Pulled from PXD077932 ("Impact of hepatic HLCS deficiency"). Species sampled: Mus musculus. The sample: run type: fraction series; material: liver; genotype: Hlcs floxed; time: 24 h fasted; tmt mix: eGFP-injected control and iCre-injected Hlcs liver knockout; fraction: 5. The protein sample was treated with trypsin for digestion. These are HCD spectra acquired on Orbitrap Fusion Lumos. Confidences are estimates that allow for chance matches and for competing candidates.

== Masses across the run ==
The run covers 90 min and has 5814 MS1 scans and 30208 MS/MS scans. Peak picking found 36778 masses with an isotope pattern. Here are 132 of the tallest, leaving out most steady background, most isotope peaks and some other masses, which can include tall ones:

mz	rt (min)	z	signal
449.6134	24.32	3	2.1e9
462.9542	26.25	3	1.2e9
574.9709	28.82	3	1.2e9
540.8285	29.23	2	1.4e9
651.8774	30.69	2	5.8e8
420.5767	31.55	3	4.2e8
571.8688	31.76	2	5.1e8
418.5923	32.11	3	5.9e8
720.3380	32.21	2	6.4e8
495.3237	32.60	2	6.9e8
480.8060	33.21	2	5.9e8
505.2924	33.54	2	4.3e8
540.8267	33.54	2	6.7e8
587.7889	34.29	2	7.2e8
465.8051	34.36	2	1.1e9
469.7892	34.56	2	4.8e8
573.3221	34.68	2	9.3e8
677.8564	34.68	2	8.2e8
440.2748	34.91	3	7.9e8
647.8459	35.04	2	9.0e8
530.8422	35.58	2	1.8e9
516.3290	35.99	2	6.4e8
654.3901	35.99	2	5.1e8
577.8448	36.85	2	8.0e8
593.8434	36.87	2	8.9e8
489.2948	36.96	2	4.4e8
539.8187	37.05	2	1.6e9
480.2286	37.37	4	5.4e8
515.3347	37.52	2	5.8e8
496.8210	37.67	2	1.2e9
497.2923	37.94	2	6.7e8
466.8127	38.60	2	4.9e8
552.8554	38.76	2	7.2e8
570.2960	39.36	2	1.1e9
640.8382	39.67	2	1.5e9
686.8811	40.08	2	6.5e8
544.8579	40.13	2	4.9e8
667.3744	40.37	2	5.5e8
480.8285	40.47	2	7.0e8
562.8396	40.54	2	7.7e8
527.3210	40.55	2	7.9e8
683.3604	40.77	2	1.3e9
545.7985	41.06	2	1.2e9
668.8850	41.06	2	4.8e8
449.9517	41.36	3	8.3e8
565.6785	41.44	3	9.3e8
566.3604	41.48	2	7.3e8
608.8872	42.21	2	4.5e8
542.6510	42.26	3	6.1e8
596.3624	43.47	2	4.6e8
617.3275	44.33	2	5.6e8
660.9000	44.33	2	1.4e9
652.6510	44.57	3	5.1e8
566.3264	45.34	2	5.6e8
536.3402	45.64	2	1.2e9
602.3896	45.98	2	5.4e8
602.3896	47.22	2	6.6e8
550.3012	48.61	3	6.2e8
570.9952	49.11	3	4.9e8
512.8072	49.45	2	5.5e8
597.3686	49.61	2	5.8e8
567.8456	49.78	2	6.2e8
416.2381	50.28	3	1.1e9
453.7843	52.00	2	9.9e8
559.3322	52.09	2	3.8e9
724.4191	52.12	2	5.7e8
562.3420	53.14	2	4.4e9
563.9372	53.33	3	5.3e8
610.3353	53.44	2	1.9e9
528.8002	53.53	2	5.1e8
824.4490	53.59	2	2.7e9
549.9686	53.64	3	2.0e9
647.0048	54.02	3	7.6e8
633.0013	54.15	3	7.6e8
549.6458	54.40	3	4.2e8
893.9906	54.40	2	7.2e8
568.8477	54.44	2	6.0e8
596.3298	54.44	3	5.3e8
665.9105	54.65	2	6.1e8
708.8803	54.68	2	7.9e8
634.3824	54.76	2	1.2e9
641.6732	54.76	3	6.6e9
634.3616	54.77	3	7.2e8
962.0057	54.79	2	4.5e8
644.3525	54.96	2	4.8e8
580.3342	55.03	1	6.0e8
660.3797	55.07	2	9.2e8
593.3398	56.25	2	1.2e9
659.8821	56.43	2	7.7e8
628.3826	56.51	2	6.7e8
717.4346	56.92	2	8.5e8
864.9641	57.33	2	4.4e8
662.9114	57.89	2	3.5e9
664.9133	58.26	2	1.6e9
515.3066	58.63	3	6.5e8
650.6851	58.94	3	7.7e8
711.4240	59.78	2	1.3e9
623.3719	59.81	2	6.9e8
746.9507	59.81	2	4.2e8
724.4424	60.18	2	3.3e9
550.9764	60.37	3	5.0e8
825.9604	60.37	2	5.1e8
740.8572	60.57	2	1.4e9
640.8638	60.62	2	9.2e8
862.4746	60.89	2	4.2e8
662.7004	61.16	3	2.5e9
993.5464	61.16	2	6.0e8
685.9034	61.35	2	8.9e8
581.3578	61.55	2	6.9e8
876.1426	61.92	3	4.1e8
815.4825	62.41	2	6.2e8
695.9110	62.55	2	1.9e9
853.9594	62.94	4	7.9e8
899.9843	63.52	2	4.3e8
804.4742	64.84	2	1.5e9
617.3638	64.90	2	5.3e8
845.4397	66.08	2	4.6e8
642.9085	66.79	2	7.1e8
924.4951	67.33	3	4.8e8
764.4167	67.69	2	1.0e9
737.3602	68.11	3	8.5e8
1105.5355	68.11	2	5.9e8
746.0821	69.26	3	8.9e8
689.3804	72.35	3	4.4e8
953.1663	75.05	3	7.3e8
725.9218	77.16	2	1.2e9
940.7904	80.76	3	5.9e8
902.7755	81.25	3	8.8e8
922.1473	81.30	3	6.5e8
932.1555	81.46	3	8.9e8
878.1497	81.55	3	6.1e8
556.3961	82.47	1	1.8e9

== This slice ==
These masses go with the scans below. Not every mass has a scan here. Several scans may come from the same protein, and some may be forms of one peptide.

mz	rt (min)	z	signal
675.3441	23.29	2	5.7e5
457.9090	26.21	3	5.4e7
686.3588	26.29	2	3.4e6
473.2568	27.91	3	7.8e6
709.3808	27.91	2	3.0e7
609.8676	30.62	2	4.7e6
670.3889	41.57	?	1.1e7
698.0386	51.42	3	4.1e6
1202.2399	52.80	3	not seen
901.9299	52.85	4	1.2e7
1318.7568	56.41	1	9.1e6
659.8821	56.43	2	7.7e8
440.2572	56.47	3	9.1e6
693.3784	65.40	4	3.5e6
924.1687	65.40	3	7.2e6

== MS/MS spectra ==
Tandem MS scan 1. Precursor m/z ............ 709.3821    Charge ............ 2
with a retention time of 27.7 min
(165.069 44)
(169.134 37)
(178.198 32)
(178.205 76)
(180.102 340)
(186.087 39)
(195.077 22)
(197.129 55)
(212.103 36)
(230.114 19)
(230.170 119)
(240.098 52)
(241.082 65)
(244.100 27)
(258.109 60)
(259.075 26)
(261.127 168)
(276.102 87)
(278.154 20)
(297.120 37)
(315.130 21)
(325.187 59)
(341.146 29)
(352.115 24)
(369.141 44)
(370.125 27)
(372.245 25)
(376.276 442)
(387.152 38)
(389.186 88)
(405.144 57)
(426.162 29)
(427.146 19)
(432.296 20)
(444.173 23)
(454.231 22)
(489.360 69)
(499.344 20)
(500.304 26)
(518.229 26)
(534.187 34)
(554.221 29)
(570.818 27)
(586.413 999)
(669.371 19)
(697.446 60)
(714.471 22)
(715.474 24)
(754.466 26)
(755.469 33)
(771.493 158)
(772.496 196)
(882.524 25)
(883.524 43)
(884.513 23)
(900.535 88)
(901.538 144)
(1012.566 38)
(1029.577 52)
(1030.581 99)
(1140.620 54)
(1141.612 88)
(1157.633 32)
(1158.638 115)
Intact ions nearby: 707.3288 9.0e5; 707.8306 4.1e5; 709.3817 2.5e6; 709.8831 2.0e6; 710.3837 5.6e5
Proposed peptides: {"IM(ox)QEEGQPLK(tmt)": "almost certain"}
Protein: PAT complex subunit CCDC47 (Ccdc47, Q9D024)
Explained peaks:
ion	m/z
y3	586.41
y1	376.28
b2	261.13
y5	771.49
tag ion	230.17
y6	900.54
b3	389.19
int(M(ox)Q)	276.10
y2	489.36
int(QE)	258.11
y4-NH3	697.45
b3-CH4SO	325.19
int(M(ox)QE)	405.14
b2-CH4SO	197.13
y8-NH3	1140.62
int(QE-H2O)	240.10
y7	1029.58
int(QEE-H2O)	369.14
int(GQ)	186.09
int(QEE)	387.15
int(EGQ-H2O)	297.12
int(M(ox)QEE)	534.19
y8	1157.63
b4	518.23
y5-NH3	754.47
y6-H2O	882.52
int(QEEG)	444.17
y4	714.47
b4-CH4SO	454.23
int(EGQ)	315.13
int(QE-CO)	230.11

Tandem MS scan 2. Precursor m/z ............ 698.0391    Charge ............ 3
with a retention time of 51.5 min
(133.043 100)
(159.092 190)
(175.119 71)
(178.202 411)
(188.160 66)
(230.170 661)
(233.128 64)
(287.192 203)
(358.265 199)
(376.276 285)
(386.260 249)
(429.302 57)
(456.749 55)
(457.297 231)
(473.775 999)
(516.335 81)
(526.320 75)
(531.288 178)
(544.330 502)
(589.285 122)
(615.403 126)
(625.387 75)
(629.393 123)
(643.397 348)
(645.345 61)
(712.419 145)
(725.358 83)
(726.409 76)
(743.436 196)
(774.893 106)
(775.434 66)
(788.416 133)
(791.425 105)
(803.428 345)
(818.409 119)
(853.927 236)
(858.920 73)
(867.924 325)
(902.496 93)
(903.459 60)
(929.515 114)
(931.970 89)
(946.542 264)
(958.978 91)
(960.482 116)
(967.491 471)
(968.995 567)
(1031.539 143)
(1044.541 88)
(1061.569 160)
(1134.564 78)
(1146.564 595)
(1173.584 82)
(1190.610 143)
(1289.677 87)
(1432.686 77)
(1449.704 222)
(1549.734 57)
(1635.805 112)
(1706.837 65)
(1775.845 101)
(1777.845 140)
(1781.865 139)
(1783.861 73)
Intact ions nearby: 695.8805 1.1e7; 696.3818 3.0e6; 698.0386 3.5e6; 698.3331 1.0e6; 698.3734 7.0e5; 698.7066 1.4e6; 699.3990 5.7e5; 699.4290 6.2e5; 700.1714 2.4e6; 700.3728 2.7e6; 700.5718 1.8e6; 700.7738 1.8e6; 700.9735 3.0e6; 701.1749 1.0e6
Proposed peptides: {"(tmt)-GVASVC(cam)VEDWNNRK(tmt)": "almost certain"}
Protein: Immunoglobulin heavy constant mu (Ighm, P01872)
Explained peaks:
ion	m/z
y5++	473.78
tag ion	230.17
b9	1146.56
b4	544.33
b5	643.40
b6	803.43
y1	376.28
y5	946.54
b2	386.26
y12++	853.93
b3	457.30
y9	1449.70
b1	287.19
a2	358.27
y4-NH3	743.44
Imm-W	159.09
y6++	531.29
y6	1061.57
b8	1031.54
y7	1190.61
a5	615.40
y3-NH3	629.39
y11++	818.41
y5-NH3	929.52
y11	1635.81
y10++	774.89
Imm-C(cam)	133.04
b7	902.50
y6-NH3	1044.54
y8	1289.68
y9++	725.36
y7-NH3	1173.58
a4	516.34
y9-NH3	1432.69
b4-H2O	526.32
b5-H2O	625.39
b13++	858.92
a6	775.43
y12	1706.84
y8++	645.35
y13++	903.46
a3	429.30

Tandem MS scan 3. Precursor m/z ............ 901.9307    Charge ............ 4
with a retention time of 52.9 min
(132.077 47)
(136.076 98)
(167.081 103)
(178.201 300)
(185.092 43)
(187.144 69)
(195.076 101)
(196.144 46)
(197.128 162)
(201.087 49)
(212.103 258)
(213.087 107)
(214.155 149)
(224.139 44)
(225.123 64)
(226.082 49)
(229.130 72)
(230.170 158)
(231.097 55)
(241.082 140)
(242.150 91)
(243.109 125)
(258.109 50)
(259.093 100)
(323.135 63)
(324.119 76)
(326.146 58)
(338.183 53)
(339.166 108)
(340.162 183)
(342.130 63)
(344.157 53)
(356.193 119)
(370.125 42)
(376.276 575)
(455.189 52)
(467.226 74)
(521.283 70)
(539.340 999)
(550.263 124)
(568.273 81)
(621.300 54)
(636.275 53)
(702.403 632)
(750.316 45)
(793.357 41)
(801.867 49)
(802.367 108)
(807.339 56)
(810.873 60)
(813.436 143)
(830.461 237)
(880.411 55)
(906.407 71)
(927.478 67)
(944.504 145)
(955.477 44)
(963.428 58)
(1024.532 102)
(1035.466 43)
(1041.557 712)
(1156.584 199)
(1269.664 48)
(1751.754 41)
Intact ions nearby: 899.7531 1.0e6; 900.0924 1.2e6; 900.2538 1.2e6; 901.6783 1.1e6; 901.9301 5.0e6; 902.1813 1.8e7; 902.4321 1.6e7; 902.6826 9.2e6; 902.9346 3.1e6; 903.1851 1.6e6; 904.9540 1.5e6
Proposed peptides: {"QLNQTASAPNHTADNGVGAEEETLDPNQYYK(tmt)": "highly likely"}
Protein: Lysine--tRNA ligase (Kars1, Q99MN1)
Explained peaks:
ion	m/z
y2	539.34
y6	1041.56
y3	702.40
y1	376.28
int(PN)	212.10
y4	830.46
y7	1156.58
int(PNQ)	340.16
tag ion	230.17
a2	214.16
y5	944.50
y4-NH3	813.44
int(EE-H2O)	241.08
int(NQ)	243.11
b3	356.19
b3-NH3	339.17
int(DP)	213.09
y6-NH3	1024.53
int(EE)	259.09
Imm-Y	136.08
b2	242.15
b5-NH3	568.27
b4-NH3	467.23
y6++	521.28
y5-NH3	927.48
b2-NH3	225.12
b16++	810.87
int(NQT-H2O)	326.15
int(ET)	231.10
b18-NH3++	880.41
int(PNHTAD)	636.28
b3-H2O	338.18
int(NQT)	344.16
int(QYY)	455.19
int(GAE)	258.11
int(AE)	201.09
b16-H2O++	801.87
y8	1269.66
b2-H2O	224.14
int(DP-CO)	185.09

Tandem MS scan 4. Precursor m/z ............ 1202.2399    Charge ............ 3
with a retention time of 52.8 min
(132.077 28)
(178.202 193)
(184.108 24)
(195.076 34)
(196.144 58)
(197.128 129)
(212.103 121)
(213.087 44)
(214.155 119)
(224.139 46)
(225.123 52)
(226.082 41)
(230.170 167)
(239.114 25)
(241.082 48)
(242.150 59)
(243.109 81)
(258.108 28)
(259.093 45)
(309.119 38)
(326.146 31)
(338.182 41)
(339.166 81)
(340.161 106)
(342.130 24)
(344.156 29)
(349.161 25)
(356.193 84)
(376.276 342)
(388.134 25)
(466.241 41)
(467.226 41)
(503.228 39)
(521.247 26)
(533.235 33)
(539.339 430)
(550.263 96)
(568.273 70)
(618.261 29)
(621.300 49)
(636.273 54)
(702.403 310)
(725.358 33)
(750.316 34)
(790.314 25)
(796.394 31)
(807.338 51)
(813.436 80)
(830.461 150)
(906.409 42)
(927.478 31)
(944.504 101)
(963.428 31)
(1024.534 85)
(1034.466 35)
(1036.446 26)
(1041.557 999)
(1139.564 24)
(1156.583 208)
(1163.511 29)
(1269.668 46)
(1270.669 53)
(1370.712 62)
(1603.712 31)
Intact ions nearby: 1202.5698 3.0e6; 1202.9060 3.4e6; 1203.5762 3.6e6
Same neutral mass as scan 3, at another charge and at about the same time. Shared peaks include scan 3's y1, y2, y3, y4, y5, y6, y7 and y8.
Proposed peptides: {"QLNQTASAPNHTADNGVGAEEETLDPNQYYK(tmt)": "highly likely"}
Protein: Lysine--tRNA ligase (Kars1, Q99MN1)
Explained peaks:
ion	m/z
y6	1041.56
y2	539.34
y1	376.28
y3	702.40
y7	1156.58
tag ion	230.17
y4	830.46
int(PN)	212.10
a2	214.16
int(PNQ)	340.16
y5	944.50
y6-NH3	1024.53
b3	356.19
int(NQ)	243.11
b3-NH3	339.17
y4-NH3	813.44
b5-NH3	568.27
y9	1370.71
b2	242.15
int(PNHTAD)	636.27
y8 isotope	1270.67
b2-NH3	225.12
int(EE-H2O)	241.08
b2-H2O	224.14
y8	1269.67
int(EE)	259.09
int(DP)	213.09
b4-H2O	466.24
b4-NH3	467.23
b3-H2O	338.18
int(PNQY)	503.23
b7-H2O	725.36
y5-NH3	927.48
int(NQT-H2O)	326.15
b8-H2O	796.39
b16-NH3	1603.71
int(NQT)	344.16
int(GAE)	258.11
int(PNHTA)	521.25
int(EEE)	388.13
int(HT)	239.11
int(PNH)	349.16
y7-NH3	1139.56
int(PN-CO)	184.11

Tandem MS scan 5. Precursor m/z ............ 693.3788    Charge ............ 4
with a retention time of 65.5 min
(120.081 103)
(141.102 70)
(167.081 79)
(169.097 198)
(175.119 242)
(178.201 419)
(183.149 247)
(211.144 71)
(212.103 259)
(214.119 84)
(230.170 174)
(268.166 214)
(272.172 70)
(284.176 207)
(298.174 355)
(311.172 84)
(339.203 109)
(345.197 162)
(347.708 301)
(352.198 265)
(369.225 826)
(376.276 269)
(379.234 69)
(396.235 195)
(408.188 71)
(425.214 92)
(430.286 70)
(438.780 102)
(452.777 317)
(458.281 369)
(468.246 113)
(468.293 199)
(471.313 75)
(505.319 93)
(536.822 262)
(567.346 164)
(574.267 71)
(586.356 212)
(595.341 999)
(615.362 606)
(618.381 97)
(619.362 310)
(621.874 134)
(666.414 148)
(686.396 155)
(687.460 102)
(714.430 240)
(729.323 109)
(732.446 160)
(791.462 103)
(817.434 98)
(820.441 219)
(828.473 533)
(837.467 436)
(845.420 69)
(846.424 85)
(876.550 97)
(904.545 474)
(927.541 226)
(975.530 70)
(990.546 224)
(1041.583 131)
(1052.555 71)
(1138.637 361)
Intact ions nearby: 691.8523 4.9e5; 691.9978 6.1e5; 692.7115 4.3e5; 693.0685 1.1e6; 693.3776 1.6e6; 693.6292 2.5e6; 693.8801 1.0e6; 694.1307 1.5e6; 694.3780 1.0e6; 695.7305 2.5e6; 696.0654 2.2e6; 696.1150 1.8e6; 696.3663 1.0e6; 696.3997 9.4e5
Proposed peptides: {"(tmt)-DLHVPIPAVAEM(ox)NPNVNVFVPPR": "almost certain"}
Protein: Immunoglobulin heavy constant mu (Ighm, P01872)
Explained peaks:
ion	m/z
b3	595.34
y3	369.23
y5	615.36
y7	828.47
b6	904.55
b2	458.28
y10	1138.64
b3++	298.17
b6++	452.78
b4++	347.71
y3-NH3	352.20
b8++	536.82
int(NP)	212.10
int(PI-CO)	183.15
y1	175.12
y6	714.43
y8	927.54
int(PAV)	268.17
b9++	586.36
y4	468.29
int(PA)	169.10
b5++	396.24
tag ion	230.17
a3	567.35
b1	345.20
b11++	686.40
b10++	621.87
y9	1041.58
int(PAVAE)	468.25
int(PAVA)	339.20
b5	791.46
Imm-F	120.08
a6	876.55
int(NPNV)	425.21
int(PNV)	311.17
int(NV)	214.12
int(PI)	211.14
int(PA-CO)	141.10
a2	430.29
y2	272.17
int(PIPA)	379.23

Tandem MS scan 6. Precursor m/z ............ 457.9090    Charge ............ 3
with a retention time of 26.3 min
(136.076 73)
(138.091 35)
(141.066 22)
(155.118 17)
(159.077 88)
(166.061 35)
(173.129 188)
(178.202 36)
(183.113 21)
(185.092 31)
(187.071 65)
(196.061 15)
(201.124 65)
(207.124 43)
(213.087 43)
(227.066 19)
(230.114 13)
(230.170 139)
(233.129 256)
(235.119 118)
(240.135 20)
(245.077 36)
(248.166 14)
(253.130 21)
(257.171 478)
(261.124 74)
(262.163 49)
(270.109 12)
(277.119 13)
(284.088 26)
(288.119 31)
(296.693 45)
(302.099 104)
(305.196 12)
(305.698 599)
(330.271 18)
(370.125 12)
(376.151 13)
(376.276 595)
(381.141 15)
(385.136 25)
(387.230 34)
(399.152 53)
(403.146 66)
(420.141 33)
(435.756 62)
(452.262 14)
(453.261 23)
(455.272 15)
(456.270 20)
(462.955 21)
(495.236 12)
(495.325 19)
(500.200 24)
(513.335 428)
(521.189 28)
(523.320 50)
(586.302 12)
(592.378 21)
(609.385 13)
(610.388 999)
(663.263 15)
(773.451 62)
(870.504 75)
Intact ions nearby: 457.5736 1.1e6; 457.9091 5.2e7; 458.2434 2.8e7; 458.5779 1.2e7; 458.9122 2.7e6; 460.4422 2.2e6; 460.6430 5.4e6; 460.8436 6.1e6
Proposed peptides: {"VTGEDPYPHK(tmt)": "almost certain"}
Protein: Lysine--tRNA ligase (Kars1, Q99MN1)
Explained peaks:
ion	m/z
y3	610.39
y3++	305.70
y1	376.28
y2++	257.17
y2	513.34
int(PY-CO)	233.13
a2	173.13
tag ion	230.17
int(PH)	235.12
int(GED)	302.10
int(TG)	159.08
y5	870.50
int(PY)	261.12
Imm-Y	136.08
int(TGED)	403.15
int(GE)	187.07
b2	201.12
y4	773.45
y5++	435.76
int(GEDP)	399.15
int(PH-CO)	207.12
int(DP)	213.09
int(ED)	245.08
y4++	387.23
int(TGE)	288.12
int(DP-CO)	185.09
int(GED-H2O)	284.09
int(TG-H2O)	141.07
b2-H2O	183.11
y3-H2O	592.38
b3-H2O	240.14
y2-H2O	495.33
int(ED-H2O)	227.07
int(DPY)	376.15
int(TGE-H2O)	270.11
int(PYPH)	495.24
y8++	586.30

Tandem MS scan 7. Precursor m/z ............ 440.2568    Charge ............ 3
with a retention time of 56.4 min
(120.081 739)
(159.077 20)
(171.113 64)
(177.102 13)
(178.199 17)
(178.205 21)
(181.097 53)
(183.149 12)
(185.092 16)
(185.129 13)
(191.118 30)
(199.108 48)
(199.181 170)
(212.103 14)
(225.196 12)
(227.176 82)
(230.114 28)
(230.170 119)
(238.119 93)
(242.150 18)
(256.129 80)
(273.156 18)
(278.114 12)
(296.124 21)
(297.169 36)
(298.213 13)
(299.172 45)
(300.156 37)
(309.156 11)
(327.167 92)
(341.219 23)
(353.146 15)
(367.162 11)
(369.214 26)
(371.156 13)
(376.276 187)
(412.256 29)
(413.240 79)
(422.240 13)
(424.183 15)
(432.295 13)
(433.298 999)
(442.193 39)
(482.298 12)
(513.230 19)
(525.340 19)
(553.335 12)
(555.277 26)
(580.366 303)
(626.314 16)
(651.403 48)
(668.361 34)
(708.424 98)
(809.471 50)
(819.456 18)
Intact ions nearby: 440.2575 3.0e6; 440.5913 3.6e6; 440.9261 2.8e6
Proposed peptides: {"LLADPTGAFGK(tmt)": "almost certain"}
Protein: Peroxiredoxin-5, mitochondrial (Prdx5, P99029)
Explained peaks:
ion	m/z
y2	433.30
Imm-F	120.08
y3	580.37
y1	376.28
a2	199.18
tag ion	230.17
y5	708.42
int(PTG-H2O)	238.12
int(PTGA)	327.17
b2	227.18
int(PTG)	256.13
b4	413.24
int(PT-CO)	171.11
int(PT-H2O)	181.10
y6	809.47
int(PT)	199.11
y4	651.40
int(LAD)	300.16
b7	668.36
int(TGA)	230.11
int(TG)	159.08
int(TGA-H2O)	212.10
int(LA)	185.13
b3	298.21
int(DPTG)	371.16

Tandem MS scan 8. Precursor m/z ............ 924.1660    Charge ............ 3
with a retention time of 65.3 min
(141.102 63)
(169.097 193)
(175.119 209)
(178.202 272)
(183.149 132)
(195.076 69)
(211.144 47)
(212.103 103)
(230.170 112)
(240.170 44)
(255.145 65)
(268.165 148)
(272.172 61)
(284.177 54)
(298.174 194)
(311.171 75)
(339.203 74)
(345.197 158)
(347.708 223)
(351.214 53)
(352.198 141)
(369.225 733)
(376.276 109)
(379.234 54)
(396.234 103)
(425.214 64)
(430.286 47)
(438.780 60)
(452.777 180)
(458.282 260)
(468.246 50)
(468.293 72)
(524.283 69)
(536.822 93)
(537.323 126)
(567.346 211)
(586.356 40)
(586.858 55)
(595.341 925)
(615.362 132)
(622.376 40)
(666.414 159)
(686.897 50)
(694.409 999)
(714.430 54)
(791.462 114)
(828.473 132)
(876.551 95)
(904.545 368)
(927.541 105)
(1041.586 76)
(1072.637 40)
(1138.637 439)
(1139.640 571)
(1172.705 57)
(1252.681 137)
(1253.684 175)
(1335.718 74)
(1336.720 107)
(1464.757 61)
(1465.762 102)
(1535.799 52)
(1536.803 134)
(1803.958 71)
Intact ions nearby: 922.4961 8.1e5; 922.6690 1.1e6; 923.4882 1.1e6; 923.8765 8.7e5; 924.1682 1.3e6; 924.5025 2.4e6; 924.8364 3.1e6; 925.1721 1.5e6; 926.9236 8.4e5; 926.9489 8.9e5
Same neutral mass as scan 5, in a different charge state and at about the same time. Recurring here: scan 5's y3, y4, y5, y6, y7, y8, y9 and y10.
Proposed peptides: {"(tmt)-DLHVPIPAVAEM(ox)NPNVNVFVPPR": "almost certain"}
Protein: Immunoglobulin heavy constant mu (Ighm, P01872)
Explained peaks:
ion	m/z
b4	694.41
b3	595.34
y3	369.23
y10 isotope	1139.64
y10	1138.64
b6	904.55
b2	458.28
b4++	347.71
a3	567.35
y1	175.12
b3++	298.17
int(PA)	169.10
b6++	452.78
y11 isotope	1253.68
a4	666.41
b1	345.20
int(PAV)	268.17
y3-NH3	352.20
y11	1252.68
y7	828.47
int(PI-CO)	183.15
y5	615.36
b5	791.46
tag ion	230.17
y12-CH4SO isotope	1336.72
y8	927.54
b5++	396.23
int(NP)	212.10
y13-CH4SO isotope	1465.76
a6	876.55
b8++	536.82
y9	1041.59
int(PNV)	311.17
int(PAVA)	339.20
y12-CH4SO	1335.72
y4	468.29
int(PNVNV)	524.28
y2-NH3	255.15
int(NPNV)	425.21
int(PA-CO)	141.10
y2	272.17
y13-CH4SO	1464.76
b9++ isotope	586.86
int(PIPA)	379.23
y6	714.43
y3-H2O	351.21
y14-CH4SO	1535.80
int(PAVAE)	468.25
int(PI)	211.14
a2	430.29
b8	1072.64
b9++	586.36

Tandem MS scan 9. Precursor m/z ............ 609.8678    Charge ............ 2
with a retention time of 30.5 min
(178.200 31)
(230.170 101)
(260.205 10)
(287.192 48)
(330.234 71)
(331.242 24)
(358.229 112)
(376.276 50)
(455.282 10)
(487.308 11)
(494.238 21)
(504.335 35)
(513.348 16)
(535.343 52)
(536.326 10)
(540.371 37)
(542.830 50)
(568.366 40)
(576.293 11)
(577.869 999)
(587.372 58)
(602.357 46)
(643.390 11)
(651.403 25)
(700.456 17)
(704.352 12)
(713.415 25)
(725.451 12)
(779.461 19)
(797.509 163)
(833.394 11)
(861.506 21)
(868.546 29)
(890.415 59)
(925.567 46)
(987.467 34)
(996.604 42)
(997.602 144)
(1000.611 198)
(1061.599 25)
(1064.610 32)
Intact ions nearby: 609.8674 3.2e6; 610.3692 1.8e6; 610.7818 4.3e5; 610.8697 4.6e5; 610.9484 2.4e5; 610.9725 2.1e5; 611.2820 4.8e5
Proposed peptides: {"(tmt)-GAPLM(ox)QK(tmt)": "highly likely"}
Protein: Catenin delta-1 (Ctnnd1, P30999)
Explained peaks:
ion	m/z
parent-CH4SO++	577.87
y5-CH4SO	797.51
b2	358.23
tag ion	230.17
a2	330.23
y3-CH4SO	587.37
y1	376.28
b1	287.19
b4	568.37
a4	540.37
y2	504.34
y6-CH4SO	868.55
b5-CH4SO	651.40
y5	861.51
b6-CH4SO	779.46
y4-CH4SO	700.46
y2-NH3	487.31
b3	455.28

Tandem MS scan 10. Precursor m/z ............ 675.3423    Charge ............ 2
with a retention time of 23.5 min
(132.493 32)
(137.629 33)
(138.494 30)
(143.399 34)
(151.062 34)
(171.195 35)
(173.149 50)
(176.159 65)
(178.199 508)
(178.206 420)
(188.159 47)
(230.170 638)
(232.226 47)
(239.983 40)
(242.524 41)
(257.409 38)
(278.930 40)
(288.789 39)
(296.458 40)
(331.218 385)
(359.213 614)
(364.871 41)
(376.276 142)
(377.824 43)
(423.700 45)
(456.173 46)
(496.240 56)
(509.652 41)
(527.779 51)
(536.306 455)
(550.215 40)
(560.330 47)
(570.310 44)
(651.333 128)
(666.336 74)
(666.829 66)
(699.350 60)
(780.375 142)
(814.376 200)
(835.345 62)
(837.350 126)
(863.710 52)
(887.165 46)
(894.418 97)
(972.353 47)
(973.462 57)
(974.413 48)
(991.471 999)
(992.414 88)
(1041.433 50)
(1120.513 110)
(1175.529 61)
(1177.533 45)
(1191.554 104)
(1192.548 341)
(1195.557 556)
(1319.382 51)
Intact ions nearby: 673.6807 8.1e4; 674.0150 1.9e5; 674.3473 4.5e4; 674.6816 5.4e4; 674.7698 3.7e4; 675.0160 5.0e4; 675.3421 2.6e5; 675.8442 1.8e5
Proposed peptides: {"(tmt)-EPNEDC(cam)K(tmt)": "almost certain"}
Protein: Catenin delta-1 (Ctnnd1, P30999)
Explained peaks:
ion	m/z
y6	991.47
tag ion	230.17
b1	359.21
y2	536.31
a1	331.22
b5	814.38
y4	780.38
y1	376.28
y3	651.33
y5	894.42
parent-H2O++	666.34
parent-NH3++	666.83
b4	699.35
y6-H2O	973.46
y6++	496.24
b6	974.41
int(PNED)	456.17
b3	570.31

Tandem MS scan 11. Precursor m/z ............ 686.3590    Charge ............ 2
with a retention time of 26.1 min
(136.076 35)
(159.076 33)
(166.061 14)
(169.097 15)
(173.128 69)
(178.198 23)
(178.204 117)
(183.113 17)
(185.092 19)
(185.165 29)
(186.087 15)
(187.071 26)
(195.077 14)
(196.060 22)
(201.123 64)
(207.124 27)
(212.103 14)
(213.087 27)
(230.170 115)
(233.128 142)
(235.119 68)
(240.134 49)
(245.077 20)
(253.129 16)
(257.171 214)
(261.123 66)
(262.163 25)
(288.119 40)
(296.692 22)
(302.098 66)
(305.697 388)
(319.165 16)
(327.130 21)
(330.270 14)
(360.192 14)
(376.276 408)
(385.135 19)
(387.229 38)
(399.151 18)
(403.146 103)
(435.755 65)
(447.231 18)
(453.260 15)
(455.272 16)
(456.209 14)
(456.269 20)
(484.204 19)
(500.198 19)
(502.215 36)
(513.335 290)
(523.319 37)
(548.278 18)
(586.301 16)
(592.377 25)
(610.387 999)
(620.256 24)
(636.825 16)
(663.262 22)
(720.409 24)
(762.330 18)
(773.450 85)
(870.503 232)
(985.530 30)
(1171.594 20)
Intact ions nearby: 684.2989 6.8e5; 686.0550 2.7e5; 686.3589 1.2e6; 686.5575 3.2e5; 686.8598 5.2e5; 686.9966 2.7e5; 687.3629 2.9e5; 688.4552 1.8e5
The same neutral mass as scan 6, at another charge and at about the same time. The peaks in common include that scan's b2, y1, y2, y3, y4, y5, y5++ and y8++.
Proposed peptides: {"VTGEDPYPHK(tmt)": "almost certain"}
Protein: Lysine--tRNA ligase (Kars1, Q99MN1)
Explained peaks:
ion	m/z
y3	610.39
y1	376.28
y2	513.34
y5	870.50
int(PY-CO)	233.13
tag ion	230.17
int(TGED)	403.15
y4	773.45
a2	173.13
int(PH)	235.12
int(PY)	261.12
int(GED)	302.10
y5++	435.76
b2	201.12
b3-H2O	240.13
int(TGE)	288.12
b5	502.22
Imm-Y	136.08
int(TG)	159.08
y6	985.53
int(PH-CO)	207.12
int(DP)	213.09
int(GE)	187.07
y3-H2O	592.38
y8	1171.59
int(ED)	245.08
b5-H2O	484.20
int(DP-CO)	185.09
int(GEDP)	399.15
b7	762.33
b2-H2O	183.11
y9++	636.83
y8++	586.30

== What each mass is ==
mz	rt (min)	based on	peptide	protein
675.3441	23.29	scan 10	(tmt)-EPNEDC(cam)K(tmt)	Ctnnd1
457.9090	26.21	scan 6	VTGEDPYPHK(tmt)	Kars1
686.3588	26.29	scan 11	VTGEDPYPHK(tmt)	Kars1
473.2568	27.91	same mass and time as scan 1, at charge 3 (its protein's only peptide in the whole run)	IM(ox)QEEGQPLK(tmt)	Ccdc47 (rests on one peptide)
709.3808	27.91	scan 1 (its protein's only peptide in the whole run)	IM(ox)QEEGQPLK(tmt)	Ccdc47 (rests on one peptide)
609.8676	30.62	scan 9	(tmt)-GAPLM(ox)QK(tmt)	Ctnnd1
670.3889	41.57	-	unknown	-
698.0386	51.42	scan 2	(tmt)-GVASVC(cam)VEDWNNRK(tmt)	Ighm
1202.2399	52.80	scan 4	QLNQTASAPNHTADNGVGAEEETLDPNQYYK(tmt)	Kars1
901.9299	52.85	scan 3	QLNQTASAPNHTADNGVGAEEETLDPNQYYK(tmt)	Kars1
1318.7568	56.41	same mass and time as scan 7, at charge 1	LLADPTGAFGK(tmt)	Prdx5
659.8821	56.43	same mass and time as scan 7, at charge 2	LLADPTGAFGK(tmt)	Prdx5
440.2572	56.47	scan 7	LLADPTGAFGK(tmt)	Prdx5
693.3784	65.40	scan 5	(tmt)-DLHVPIPAVAEM(ox)NPNVNVFVPPR	Ighm
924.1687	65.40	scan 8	(tmt)-DLHVPIPAVAEM(ox)NPNVNVFVPPR	Ighm

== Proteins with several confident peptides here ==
- Scans 2, 5 and 8: 2 peptides of Immunoglobulin heavy constant mu (Ighm, P01872). These scans cover residues 98-120 and 287-300 of its 454 residues.
- Scans 3, 4, 6 and 11: 2 peptides of Lysine--tRNA ligase (Kars1, Q99MN1). These scans cover residues 46-76 and 87-96 of its 595 residues.
- Scans 9 and 10: 2 peptides of Catenin delta-1 (Ctnnd1, P30999). These scans cover residues 511-517 and 931-937 of its 938 residues.